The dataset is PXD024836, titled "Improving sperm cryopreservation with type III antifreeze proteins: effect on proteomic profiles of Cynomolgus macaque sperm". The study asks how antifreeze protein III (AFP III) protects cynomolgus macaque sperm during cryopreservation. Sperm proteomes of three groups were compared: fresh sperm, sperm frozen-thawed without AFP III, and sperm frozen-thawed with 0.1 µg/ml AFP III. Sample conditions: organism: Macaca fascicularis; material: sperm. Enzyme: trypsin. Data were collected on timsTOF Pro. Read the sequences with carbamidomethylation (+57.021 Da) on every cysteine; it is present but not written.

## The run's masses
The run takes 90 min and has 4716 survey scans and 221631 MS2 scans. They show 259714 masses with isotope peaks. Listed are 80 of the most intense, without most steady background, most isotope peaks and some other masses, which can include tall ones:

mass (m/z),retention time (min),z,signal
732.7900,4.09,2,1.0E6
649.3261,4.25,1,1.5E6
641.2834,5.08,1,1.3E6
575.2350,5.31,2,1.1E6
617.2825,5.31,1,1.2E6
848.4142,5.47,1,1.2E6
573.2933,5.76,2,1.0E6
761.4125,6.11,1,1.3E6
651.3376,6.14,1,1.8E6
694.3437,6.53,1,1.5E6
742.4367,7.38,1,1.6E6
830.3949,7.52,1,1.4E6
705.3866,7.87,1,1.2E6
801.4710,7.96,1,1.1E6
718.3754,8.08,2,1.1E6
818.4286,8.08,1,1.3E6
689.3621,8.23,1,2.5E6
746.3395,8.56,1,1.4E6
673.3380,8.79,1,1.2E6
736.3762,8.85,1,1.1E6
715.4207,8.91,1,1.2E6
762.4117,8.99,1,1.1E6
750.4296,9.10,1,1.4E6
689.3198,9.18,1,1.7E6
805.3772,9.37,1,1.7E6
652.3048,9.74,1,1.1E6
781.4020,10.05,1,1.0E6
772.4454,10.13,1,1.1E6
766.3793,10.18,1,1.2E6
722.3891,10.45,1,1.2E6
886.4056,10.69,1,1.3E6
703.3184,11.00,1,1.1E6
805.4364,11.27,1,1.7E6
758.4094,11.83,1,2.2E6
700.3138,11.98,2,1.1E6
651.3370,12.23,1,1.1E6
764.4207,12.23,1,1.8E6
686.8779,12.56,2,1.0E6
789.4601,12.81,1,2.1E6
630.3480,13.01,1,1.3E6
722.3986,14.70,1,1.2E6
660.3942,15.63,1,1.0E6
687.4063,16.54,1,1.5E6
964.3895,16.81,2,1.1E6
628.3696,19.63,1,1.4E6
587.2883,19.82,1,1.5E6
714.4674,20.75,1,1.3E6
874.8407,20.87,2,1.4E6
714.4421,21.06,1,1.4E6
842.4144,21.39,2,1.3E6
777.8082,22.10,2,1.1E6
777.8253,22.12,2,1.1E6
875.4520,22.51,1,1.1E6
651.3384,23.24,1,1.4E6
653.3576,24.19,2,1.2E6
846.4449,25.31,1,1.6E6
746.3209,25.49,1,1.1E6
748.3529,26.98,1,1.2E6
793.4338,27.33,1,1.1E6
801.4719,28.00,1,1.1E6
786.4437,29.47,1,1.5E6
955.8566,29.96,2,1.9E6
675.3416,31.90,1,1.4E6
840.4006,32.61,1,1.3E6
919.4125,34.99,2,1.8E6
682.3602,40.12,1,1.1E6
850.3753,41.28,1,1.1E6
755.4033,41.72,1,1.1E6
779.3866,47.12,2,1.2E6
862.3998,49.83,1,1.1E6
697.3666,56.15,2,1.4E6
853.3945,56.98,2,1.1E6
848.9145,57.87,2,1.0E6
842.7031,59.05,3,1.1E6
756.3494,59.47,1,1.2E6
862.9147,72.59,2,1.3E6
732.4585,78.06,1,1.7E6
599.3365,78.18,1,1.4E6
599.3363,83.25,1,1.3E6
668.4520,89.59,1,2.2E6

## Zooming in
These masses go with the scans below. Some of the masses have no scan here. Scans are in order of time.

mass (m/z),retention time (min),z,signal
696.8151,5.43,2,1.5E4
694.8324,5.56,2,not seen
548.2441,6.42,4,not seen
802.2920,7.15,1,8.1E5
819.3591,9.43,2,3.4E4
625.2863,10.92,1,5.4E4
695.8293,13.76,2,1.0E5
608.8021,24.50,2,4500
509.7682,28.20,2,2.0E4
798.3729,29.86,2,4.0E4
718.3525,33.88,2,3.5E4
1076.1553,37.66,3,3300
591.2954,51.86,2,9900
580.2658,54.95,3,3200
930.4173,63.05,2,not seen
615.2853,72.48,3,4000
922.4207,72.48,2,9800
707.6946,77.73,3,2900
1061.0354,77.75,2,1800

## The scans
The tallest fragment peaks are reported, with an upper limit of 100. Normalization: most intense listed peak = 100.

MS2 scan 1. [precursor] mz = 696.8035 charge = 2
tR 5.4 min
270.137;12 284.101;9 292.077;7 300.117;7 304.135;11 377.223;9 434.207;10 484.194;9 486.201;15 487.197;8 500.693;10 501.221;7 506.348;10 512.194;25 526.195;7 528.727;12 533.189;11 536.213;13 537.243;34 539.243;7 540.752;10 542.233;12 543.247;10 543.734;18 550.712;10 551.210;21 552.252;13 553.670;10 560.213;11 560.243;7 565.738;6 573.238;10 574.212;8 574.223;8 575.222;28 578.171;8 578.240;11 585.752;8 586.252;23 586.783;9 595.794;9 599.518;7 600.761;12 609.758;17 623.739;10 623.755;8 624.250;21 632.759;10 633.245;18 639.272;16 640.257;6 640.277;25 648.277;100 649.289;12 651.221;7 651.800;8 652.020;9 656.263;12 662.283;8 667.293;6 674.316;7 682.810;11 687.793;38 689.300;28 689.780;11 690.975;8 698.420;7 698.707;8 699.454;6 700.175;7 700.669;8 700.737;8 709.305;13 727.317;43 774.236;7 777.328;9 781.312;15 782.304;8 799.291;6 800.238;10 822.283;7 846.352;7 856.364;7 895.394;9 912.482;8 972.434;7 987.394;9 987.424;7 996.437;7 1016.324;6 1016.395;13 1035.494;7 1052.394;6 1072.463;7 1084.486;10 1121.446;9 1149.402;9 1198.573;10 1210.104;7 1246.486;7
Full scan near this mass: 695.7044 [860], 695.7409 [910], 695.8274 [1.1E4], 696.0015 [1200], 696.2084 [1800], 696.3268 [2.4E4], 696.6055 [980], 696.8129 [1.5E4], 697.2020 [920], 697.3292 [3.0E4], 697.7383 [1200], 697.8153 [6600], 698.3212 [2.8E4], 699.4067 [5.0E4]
Annotation: 377.223: y3, 537.243: y4, 781.312: y6, 996.437: y8, 542.233: y9 2+, 648.277: y11 2+, 484.194: b5, 727.317: b7, 856.364: b8, 1016.395: b9, 574.223: b10 2+, 1246.486: b11, 623.755: b11 2+, 639.272: y11-H2O 2+, 709.305: b7-H2O, 687.793: precursor-H2O 2+, 300.117: PDS internal
Assignment: PPDSSKDECMVK
Confidence in the match: 99%
Not ruled out: none found

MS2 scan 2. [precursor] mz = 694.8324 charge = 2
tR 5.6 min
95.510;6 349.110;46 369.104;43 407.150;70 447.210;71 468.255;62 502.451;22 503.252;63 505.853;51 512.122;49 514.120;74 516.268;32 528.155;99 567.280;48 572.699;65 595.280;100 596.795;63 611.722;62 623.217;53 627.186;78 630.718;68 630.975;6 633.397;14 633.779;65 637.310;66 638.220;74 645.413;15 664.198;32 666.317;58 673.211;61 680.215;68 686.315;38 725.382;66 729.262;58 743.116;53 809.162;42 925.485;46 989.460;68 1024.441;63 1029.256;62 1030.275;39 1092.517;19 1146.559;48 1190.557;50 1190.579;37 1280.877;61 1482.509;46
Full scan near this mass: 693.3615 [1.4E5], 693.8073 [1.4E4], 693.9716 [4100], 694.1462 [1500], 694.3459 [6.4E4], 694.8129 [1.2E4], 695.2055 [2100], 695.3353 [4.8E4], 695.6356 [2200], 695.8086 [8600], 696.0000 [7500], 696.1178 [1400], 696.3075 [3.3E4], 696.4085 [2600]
Annotation: no ion series assigned
Assignment: not identified

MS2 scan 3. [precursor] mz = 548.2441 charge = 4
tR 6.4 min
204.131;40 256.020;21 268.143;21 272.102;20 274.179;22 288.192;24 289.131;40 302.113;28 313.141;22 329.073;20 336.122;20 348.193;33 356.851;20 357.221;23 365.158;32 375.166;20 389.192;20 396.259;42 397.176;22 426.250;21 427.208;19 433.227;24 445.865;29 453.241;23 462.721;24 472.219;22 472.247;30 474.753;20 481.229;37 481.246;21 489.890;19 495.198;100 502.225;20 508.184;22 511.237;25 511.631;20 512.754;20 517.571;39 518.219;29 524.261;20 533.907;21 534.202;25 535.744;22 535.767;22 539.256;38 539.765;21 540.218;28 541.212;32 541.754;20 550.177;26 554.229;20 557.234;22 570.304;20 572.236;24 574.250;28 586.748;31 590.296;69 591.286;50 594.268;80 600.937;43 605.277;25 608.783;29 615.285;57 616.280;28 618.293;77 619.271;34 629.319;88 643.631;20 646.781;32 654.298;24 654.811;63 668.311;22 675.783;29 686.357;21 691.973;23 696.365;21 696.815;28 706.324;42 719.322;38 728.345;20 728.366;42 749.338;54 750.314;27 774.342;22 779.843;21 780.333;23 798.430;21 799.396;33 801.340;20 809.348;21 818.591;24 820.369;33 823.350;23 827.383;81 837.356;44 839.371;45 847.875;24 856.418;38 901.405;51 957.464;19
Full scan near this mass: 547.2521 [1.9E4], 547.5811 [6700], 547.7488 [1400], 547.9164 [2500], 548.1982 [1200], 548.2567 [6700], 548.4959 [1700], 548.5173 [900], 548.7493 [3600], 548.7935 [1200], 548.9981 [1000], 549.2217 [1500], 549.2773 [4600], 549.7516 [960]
Annotation: 204.131: y2, 495.198: y4, 594.268: y5, 780.333: y6, 837.356: y7, 600.937: y15 3+, 643.631: y16 3+, 616.280: b5, 608.783: b10 2+, 289.131: y5-NH3 2+, 586.748: y10-H2O 2+, 535.744: b9-NH3 2+, 668.311: b11-H2O 2+, 696.815: b12-H2O 2+, 839.371: b14-H2O 2+
Assignment: TCKPEEVRSEHGWVMCGK
Confidence in the match: 90%
Not ruled out: none found

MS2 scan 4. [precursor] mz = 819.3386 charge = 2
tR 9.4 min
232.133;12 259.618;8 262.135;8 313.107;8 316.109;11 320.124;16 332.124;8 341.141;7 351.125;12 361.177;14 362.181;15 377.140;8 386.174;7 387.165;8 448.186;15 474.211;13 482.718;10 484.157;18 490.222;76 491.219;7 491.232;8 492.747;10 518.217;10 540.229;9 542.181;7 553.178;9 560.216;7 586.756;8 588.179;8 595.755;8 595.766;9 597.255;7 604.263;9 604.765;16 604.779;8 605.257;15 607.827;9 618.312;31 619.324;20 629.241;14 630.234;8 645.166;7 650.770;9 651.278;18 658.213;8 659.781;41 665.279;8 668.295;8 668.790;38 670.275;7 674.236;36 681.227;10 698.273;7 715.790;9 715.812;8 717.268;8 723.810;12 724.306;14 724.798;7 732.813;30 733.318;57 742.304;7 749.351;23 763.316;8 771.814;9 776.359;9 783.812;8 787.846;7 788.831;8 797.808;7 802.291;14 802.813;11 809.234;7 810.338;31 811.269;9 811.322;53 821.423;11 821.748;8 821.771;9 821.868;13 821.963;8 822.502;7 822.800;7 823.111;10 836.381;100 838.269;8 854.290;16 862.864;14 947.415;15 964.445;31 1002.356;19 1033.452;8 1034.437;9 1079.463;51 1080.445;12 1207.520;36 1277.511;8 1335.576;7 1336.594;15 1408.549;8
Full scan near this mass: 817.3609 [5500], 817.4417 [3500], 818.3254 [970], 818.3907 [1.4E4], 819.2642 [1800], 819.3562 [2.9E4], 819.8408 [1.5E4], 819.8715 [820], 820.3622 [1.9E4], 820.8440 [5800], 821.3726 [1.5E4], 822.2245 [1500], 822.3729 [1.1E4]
Annotation: 361.177: y3, 490.222: y4, 618.312: y5, 749.351: y6, 836.381: y7, 964.445: y8, 482.718: y8 2+, 1079.463: y9, 1207.520: y10, 604.263: y10 2+, 1335.576: y11, 668.295: y11 2+, 732.813: y12 2+, 674.236: b5, 802.291: b6, 947.415: y8-NH3, 474.211: y8-NH3 2+, 595.755: y10-NH3 2+, 659.781: y11-NH3 2+, 723.810: y12-H2O 2+, 724.306: y12-NH3 2+, 542.181: b4-NH3, 1002.356: b8-H2O, 810.338: precursor-H2O 2+, 316.109: EEG internal, 518.217: MKEE internal
Assignment: (ac)-MEQQDQSMKEEGR
Confidence in the match: 99%
Not ruled out: none found

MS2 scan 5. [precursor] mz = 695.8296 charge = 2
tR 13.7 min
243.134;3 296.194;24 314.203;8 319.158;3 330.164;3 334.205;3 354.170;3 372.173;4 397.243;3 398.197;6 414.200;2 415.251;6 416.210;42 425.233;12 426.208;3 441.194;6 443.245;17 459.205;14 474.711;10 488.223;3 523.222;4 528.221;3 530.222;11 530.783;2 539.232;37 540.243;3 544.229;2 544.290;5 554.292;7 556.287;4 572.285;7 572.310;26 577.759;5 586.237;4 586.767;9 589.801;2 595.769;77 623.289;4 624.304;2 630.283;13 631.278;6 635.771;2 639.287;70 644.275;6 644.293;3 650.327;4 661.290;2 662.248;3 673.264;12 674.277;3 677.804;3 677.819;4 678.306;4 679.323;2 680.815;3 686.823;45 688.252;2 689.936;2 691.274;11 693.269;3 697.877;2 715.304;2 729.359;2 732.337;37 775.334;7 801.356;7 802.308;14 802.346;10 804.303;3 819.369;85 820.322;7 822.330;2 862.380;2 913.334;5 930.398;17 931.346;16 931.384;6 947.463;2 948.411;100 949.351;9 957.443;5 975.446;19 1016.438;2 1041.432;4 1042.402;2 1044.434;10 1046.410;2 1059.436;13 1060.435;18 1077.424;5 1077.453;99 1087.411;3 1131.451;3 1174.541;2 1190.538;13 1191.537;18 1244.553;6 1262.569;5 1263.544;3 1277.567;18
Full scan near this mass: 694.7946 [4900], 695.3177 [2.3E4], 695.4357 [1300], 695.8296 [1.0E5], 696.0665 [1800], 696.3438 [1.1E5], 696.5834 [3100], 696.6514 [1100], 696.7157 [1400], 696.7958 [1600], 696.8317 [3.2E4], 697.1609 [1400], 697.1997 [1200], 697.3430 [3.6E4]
Annotation: 319.158: y3, 416.210: y4, 572.310: y5, 732.337: y6, 819.369: y7, 948.411: y8, 474.711: y8 2+, 1077.453: y9, 539.232: y9 2+, 1190.538: y10, 595.769: y10 2+, 1277.567: y11, 639.287: y11 2+, 314.203: b3, 443.245: b4, 572.285: b5, 975.446: b8, 488.223: b8 2+, 1244.553: b11, 398.197: y4-H2O, 554.292: y5-H2O, 715.304: y6-NH3, 801.356: y7-H2O, 802.346: y7-NH3, 930.398: y8-H2O, 931.384: y8-NH3, 1059.436: y9-H2O, 1060.435: y9-NH3, 530.222: y9-H2O 2+, 586.767: y10-H2O 2+, 630.283: y11-H2O 2+, 296.194: b3-H2O, 425.233: b4-H2O, 957.443: b8-H2O, 415.251: a4, 544.290: a5, 686.823: precursor-H2O 2+, 243.134: IE internal, 330.164: SIE internal, 372.173: IEE internal, 426.208: RPGD internal, 459.205: SIEE internal, 1191.537: y10 M+1
Assignment: LSIEESCRPGDK
Confidence in the match: 99%
Not ruled out: none found

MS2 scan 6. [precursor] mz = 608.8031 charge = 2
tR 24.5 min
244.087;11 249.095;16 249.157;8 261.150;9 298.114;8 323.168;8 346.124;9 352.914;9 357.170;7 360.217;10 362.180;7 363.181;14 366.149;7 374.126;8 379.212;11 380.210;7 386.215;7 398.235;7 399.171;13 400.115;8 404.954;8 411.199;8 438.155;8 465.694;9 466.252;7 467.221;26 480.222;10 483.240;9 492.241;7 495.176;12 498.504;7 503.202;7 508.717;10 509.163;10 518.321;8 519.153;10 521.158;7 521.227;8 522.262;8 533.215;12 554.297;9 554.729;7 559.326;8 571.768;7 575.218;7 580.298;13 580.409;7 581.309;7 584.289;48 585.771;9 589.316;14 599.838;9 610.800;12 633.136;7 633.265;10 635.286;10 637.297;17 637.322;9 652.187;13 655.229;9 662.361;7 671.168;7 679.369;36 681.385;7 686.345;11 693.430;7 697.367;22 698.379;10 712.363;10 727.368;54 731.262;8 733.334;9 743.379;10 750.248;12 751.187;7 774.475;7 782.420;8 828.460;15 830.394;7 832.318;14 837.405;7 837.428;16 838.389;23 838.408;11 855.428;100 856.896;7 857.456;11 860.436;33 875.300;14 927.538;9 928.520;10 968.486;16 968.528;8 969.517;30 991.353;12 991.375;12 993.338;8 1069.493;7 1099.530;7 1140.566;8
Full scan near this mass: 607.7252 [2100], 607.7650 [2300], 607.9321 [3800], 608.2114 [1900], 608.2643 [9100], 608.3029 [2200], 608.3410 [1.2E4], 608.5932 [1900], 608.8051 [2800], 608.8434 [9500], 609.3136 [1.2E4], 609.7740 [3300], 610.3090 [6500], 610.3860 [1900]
Annotation: 467.221: y3, 580.298: y4, 727.368: y5, 855.428: y6, 968.528: y7, 249.095: b2, 362.180: b3, 637.297: b5, 837.428: y6-H2O, 838.408: y6-NH3
Assignment: (pyro)-EHIQFLYER
Confidence in the match: 45%
Not ruled out: none found

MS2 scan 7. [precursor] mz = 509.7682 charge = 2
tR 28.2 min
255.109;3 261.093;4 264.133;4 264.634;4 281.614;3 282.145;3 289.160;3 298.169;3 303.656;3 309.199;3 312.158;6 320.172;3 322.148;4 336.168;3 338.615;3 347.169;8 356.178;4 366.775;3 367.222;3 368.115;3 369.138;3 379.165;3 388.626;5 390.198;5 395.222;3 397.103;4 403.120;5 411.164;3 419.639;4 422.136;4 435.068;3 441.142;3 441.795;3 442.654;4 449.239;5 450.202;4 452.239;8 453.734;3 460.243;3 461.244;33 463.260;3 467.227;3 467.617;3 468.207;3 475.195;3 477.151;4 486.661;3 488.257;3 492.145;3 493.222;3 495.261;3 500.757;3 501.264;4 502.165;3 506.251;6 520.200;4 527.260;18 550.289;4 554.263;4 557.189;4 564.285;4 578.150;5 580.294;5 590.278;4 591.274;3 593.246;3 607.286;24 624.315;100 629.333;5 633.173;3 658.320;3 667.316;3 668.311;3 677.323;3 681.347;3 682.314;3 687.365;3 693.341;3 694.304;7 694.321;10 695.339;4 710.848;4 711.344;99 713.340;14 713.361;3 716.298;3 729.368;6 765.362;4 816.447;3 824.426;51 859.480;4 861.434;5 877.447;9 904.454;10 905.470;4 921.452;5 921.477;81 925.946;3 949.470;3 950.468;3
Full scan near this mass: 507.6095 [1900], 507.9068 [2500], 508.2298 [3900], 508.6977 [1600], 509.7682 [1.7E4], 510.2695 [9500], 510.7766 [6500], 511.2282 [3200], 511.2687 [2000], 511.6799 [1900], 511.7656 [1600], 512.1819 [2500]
Annotation: 289.160: y2, 390.198: y3, 527.260: y4, 264.133: y4 2+, 624.315: y5, 711.344: y6, 356.178: y6 2+, 824.426: y7, 921.477: y8, 461.244: y8 2+, 395.222: b4, 629.333: b6, 607.286: y5-NH3, 303.656: y5-H2O 2+, 693.341: y6-H2O, 694.321: y6-NH3, 347.169: y6-H2O 2+, 904.454: y8-NH3, 452.239: y8-H2O 2+, 500.757: precursor-H2O 2+, 501.264: precursor-NH3 2+, 322.148: SPH internal, 450.202: PHTN internal
Assignment: PPLSPHTNR
Confidence in the match: 99%
Not ruled out: none found

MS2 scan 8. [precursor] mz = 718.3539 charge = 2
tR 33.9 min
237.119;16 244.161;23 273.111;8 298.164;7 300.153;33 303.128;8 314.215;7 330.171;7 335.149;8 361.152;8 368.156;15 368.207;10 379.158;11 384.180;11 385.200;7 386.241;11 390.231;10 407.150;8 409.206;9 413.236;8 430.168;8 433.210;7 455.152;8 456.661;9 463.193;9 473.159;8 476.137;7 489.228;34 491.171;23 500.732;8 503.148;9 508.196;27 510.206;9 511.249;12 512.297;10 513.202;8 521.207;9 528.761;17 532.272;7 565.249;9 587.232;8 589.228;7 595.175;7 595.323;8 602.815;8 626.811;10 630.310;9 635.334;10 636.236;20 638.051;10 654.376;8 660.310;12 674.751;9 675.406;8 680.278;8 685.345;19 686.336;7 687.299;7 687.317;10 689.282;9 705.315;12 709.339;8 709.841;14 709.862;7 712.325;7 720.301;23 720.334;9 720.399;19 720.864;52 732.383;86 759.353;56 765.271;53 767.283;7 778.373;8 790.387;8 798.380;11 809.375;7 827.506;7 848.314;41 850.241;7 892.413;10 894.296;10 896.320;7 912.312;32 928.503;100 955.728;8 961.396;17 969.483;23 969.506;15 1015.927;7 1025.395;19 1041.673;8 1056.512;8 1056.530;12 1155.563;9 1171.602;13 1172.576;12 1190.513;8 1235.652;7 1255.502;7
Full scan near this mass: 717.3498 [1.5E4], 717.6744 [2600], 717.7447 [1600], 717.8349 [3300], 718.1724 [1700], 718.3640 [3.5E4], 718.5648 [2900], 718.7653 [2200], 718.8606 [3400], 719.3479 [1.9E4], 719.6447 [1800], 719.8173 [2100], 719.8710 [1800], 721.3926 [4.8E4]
Annotation: 244.161: y2, 635.334: y5, 732.383: y6, 928.503: y8, 1171.602: y10, 379.158: b3, 508.196: b4, 361.152: b3-H2O, 491.171: b4-NH3, 587.232: b5-H2O, 687.299: b6-NH3, 237.119: a2, 709.339: precursor-H2O 2+, 709.841: precursor-NH3 2+, 407.150: YNE internal, 489.228: PYID internal, 685.345: PVPYID internal
Assignment: TYNEPVPYIDPK
Confidence in the match: 99%
Not ruled out: none found

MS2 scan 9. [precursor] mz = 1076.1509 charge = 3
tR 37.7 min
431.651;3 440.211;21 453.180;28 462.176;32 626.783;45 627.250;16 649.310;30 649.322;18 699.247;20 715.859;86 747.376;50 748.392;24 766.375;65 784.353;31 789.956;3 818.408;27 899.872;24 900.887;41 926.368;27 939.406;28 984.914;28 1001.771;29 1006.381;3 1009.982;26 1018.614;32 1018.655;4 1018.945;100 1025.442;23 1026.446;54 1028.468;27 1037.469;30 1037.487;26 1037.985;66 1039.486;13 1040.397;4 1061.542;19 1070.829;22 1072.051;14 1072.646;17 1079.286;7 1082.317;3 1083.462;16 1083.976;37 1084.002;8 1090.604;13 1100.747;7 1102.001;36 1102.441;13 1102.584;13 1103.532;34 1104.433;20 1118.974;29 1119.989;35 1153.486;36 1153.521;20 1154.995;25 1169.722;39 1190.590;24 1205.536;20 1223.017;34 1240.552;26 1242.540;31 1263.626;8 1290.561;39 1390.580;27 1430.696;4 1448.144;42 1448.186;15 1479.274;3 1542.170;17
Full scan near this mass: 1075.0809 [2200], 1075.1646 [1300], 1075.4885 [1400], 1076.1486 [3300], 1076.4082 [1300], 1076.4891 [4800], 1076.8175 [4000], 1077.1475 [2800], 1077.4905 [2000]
Annotation: no ion series assigned
Assignment: no confident match

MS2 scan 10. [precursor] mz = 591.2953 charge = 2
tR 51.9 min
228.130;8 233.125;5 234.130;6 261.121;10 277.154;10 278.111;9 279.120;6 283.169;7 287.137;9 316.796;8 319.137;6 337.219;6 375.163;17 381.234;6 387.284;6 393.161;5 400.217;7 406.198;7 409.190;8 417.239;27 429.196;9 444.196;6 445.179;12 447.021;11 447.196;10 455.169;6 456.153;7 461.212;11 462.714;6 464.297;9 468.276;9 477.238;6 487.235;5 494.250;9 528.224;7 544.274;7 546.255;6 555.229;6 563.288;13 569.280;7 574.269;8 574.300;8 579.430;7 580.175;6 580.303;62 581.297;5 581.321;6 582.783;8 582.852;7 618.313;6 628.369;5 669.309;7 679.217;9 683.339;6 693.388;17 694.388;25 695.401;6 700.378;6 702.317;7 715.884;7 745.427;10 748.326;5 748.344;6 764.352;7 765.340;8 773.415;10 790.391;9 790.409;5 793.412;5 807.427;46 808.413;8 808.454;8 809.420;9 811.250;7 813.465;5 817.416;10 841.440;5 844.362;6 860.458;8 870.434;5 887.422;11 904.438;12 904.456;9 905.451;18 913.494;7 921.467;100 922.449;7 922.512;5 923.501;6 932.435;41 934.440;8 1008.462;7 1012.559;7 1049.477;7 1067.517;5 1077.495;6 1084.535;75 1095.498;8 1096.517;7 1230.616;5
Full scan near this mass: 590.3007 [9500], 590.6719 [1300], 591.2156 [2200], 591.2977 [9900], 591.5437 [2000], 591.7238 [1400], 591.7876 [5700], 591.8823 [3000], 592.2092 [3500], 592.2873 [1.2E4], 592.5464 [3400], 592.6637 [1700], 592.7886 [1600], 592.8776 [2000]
Annotation: 417.239: y3, 580.303: y4, 693.388: y5, 807.427: y6, 921.467: y7, 1084.535: y8, 261.121: b2, 375.163: b3, 765.340: b6, 287.137: y2-NH3, 400.217: y3-NH3, 790.409: y6-NH3, 904.456: y7-NH3, 1067.517: y8-NH3, 748.326: b6-NH3, 233.125: a2, 582.783: precursor-NH3 2+
Assignment: PYNNLYLER
Confidence in the match: 99%
Not ruled out: none found

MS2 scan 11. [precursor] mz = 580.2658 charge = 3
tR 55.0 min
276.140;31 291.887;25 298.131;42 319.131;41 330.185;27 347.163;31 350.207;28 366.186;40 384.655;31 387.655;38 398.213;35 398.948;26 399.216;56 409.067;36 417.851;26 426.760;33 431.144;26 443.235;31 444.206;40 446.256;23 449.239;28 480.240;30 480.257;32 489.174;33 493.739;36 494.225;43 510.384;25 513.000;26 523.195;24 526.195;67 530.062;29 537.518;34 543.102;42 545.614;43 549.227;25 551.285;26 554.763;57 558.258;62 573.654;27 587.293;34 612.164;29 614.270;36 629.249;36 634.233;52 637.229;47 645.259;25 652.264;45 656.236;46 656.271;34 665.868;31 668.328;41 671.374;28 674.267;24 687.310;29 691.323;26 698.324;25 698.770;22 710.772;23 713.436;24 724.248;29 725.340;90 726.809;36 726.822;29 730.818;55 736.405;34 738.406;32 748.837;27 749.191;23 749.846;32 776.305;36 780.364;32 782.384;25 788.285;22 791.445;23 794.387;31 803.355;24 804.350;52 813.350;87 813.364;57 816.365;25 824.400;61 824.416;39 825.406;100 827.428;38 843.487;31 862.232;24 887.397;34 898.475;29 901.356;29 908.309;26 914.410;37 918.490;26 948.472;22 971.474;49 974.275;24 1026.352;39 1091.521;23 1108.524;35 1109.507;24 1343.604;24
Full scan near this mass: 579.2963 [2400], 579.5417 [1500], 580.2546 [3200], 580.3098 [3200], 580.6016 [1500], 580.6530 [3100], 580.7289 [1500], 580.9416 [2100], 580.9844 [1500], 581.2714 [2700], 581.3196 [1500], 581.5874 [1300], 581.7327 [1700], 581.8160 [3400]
Annotation: 480.240: y4, 551.285: y5, 276.140: y5 2+, 725.340: y7, 824.416: y8, 971.474: y9, 1108.524: y10, 554.763: y10 2+, 691.323: y12 2+, 748.837: y13 2+, 813.364: y14 2+, 1091.521: y10-NH3, 804.350: y14-H2O 2+
Assignment: IEDWSHFVSSAGEFK
Confidence in the match: 90%
Not ruled out: none found

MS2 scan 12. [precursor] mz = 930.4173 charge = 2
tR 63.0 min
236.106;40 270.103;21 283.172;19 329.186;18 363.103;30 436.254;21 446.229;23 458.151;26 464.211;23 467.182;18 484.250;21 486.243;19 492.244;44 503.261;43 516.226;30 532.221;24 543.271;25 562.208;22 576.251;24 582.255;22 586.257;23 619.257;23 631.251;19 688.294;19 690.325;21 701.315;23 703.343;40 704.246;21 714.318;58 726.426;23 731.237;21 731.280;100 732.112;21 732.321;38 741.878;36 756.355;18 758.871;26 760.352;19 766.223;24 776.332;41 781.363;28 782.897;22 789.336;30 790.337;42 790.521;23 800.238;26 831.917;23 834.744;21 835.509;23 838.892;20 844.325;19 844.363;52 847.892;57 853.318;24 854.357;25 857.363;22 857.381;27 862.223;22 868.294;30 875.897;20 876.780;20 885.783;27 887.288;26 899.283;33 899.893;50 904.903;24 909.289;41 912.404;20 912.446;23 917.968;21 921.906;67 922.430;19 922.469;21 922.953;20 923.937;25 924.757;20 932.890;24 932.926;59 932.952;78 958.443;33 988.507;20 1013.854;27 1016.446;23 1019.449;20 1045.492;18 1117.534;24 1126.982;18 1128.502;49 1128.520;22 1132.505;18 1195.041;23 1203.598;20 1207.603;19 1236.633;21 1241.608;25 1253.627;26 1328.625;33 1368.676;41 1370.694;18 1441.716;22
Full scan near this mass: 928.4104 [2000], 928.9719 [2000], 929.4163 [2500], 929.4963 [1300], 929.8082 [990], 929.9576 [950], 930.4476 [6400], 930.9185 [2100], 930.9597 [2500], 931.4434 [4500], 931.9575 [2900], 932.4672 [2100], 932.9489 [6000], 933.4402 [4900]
Annotation: 731.280: y5, 844.363: y6, 1128.520: y9, 1241.608: y10, 1328.625: y11, 532.221: b5, 619.257: b6, 732.321: b7, 714.318: b7-H2O, 921.906: precursor-NH3 2+
Assignment: ACTAQSLGNLLDMM(ox)YR
Confidence in the match: 55%
Not ruled out: ACTAQSLGNLLDM(ox)MYR 35%
The peaks do not settle the modification site.

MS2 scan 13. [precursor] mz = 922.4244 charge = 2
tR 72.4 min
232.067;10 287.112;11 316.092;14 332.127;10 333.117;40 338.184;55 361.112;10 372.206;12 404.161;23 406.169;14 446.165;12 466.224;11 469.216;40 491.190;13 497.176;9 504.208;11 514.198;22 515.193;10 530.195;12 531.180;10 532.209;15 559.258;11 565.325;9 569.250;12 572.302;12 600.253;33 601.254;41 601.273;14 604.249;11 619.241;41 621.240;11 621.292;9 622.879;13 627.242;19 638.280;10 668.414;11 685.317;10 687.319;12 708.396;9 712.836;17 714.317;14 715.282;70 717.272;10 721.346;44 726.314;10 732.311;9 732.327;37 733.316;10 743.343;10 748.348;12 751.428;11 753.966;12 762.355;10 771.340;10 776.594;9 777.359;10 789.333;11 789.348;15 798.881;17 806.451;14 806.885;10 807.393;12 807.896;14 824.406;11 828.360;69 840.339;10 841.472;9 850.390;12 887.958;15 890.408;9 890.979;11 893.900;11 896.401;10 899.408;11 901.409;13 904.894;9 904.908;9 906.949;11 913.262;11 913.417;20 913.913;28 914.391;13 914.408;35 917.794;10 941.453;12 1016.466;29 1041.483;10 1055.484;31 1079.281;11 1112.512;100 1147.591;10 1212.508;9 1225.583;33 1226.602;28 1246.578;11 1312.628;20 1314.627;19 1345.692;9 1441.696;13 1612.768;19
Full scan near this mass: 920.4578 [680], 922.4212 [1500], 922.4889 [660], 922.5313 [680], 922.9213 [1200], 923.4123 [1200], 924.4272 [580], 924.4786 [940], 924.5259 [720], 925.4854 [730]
Annotation: 338.184: y2, 469.216: y3, 600.253: y4, 715.282: y5, 828.360: y6, 941.453: y7, 1055.484: y8, 1112.512: y9, 1225.583: y10, 1312.628: y11, 1612.768: y14, 806.885: y14 2+, 333.117: b3, 404.161: b4, 532.209: b5, 619.241: b6, 732.327: b7, 789.348: b8, 1016.466: b10, 514.198: b5-H2O, 515.193: b5-NH3, 714.317: b7-H2O, 771.340: b8-H2O, 1226.602: b12-H2O, 913.417: precursor-H2O 2+, 913.913: precursor-NH3 2+, 491.190: LDMM internal, 807.393: y14 2+ M+1, 807.896: y14 2+ M+2, 914.408: precursor-NH3 2+ M+1
Assignment: ACTAQSLGNLLDMMYR
Confidence in the match: 99%
Not ruled out: none found

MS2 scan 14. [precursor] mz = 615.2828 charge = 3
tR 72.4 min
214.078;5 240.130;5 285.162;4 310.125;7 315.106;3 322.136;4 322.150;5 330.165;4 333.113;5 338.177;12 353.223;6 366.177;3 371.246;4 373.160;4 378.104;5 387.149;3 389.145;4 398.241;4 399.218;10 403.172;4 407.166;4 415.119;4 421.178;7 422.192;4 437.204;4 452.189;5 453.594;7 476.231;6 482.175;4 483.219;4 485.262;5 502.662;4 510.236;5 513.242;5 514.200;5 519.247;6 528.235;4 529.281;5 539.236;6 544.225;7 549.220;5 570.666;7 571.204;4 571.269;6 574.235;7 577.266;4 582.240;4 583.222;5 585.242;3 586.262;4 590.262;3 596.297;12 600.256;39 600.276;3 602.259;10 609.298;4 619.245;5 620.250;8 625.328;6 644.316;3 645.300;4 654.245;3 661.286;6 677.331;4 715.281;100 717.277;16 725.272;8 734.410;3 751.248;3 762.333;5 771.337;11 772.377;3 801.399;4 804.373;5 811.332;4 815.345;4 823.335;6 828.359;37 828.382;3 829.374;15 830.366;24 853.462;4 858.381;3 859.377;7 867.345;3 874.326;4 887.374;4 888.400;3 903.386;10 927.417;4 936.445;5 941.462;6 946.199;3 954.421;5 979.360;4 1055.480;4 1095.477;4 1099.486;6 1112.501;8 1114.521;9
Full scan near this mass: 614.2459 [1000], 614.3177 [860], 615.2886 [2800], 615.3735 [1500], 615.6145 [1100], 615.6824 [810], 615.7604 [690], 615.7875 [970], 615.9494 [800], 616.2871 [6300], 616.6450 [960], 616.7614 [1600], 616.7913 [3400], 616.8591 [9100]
Same neutral mass as scan 13, at another charge and at about the same time. The peaks in common include scan 13's b3, b6, y2, y4, y5, y7, y8 and y9.
Annotation: 338.177: y2, 600.256: y4, 715.281: y5, 828.382: y6, 941.462: y7, 1055.480: y8, 1112.501: y9, 333.113: b3, 619.245: b6, 903.386: b9, 452.189: y3-NH3, 583.222: y4-NH3, 811.332: y6-NH3, 519.247: y8-H2O 2+, 1095.477: y9-NH3, 315.106: b3-H2O, 514.200: b5-H2O, 771.337: b8-H2O
Assignment: ACTAQSLGNLLDMMYR
Confidence in the match: 99%
Not ruled out: none found

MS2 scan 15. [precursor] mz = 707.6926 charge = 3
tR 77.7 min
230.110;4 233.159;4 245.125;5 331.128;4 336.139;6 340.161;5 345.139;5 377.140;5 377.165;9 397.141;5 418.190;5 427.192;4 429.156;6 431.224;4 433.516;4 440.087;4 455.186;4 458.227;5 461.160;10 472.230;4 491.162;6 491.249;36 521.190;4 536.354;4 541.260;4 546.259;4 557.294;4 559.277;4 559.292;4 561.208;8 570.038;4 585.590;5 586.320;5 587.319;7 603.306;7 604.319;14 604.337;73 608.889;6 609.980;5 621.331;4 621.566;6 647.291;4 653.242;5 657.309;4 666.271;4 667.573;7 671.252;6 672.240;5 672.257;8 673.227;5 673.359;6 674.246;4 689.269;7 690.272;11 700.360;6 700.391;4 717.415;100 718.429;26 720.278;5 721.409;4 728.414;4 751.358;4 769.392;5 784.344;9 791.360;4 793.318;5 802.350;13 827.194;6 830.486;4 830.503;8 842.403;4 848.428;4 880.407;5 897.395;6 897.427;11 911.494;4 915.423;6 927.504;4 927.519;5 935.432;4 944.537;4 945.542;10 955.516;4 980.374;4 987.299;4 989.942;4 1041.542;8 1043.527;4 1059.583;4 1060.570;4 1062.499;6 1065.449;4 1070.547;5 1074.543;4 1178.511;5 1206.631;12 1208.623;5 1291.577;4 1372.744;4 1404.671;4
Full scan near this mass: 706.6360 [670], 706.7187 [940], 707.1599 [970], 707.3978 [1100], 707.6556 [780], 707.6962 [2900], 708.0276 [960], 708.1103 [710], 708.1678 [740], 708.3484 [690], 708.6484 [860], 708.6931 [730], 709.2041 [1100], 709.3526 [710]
Annotation: 491.249: y4, 604.337: y5, 717.415: y6, 830.503: y7, 944.537: y8, 1059.583: y9, 1206.631: y10, 331.128: b3, 561.208: b5, 689.269: b6, 802.350: b7, 915.423: b8, 1062.499: b9, 1291.577: b11, 1404.671: b12, 245.125: y2-NH3, 586.320: y5-H2O, 587.319: y5-NH3, 700.391: y6-NH3, 927.519: y8-NH3, 1041.542: y9-H2O, 671.252: b6-H2O, 672.240: b6-NH3, 784.344: b7-H2O, 897.427: b8-H2O, 230.110: TQ internal, 345.139: QSE internal, 377.140: FDN internal
Assignment: DQSETQLLFDNILLTQSR
Confidence in the match: 99%
Not ruled out: none found

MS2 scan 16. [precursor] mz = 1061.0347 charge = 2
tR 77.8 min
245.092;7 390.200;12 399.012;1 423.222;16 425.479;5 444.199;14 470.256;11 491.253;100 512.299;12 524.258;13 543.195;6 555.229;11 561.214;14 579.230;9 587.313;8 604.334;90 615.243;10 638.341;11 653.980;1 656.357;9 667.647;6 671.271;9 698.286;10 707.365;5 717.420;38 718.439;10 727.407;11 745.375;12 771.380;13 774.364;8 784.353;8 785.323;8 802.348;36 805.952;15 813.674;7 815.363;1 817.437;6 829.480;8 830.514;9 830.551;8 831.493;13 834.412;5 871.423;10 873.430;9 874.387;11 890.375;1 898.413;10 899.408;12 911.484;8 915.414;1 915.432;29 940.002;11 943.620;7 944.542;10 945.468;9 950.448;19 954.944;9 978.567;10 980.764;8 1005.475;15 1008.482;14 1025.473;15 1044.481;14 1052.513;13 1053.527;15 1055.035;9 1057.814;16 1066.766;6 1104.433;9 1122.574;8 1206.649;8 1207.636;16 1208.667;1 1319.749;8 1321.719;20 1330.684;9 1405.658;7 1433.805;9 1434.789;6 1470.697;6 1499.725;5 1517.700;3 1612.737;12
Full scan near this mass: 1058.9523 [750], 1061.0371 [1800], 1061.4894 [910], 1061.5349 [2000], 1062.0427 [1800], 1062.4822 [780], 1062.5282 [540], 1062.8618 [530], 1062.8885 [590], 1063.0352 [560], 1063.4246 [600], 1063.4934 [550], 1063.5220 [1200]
Same neutral mass as scan 15, at another charge and at about the same time. Shared peaks include scan 15's b7, b8, y4, y5, y6, y7, y8 and y10.
Annotation: 390.200: y3, 491.253: y4, 604.334: y5, 717.420: y6, 830.514: y7, 944.542: y8, 1206.649: y10, 1319.749: y11, 561.214: b5, 802.348: b7, 915.432: b8, 587.313: y5-NH3, 543.195: b5-H2O, 671.271: b6-H2O, 784.353: b7-H2O, 785.323: b7-NH3, 898.413: b8-NH3, 1044.481: b9-H2O, 1499.725: b13-H2O, 1052.513: precursor-NH3 2+
Assignment: DQSETQLLFDNILLTQSR
Confidence in the match: 90%
Not ruled out: none found

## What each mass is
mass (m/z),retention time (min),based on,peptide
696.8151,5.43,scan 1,PPDSSKDECMVK
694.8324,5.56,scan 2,not assigned
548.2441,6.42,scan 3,TCKPEEVRSEHGWVMCGK
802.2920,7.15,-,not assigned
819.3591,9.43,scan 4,(ac)-MEQQDQSMKEEGR
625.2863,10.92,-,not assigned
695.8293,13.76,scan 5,LSIEESCRPGDK
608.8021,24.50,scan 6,(pyro)-EHIQFLYER (only a guess)
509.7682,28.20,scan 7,PPLSPHTNR
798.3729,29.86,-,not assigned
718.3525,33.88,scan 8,TYNEPVPYIDPK
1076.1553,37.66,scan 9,not assigned
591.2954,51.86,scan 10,PYNNLYLER
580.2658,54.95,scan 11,IEDWSHFVSSAGEFK
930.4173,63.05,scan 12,ACTAQSLGNLLDMM(ox)YR (site uncertain)
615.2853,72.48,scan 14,ACTAQSLGNLLDMMYR
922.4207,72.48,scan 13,ACTAQSLGNLLDMMYR
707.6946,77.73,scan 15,DQSETQLLFDNILLTQSR
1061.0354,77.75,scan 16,DQSETQLLFDNILLTQSR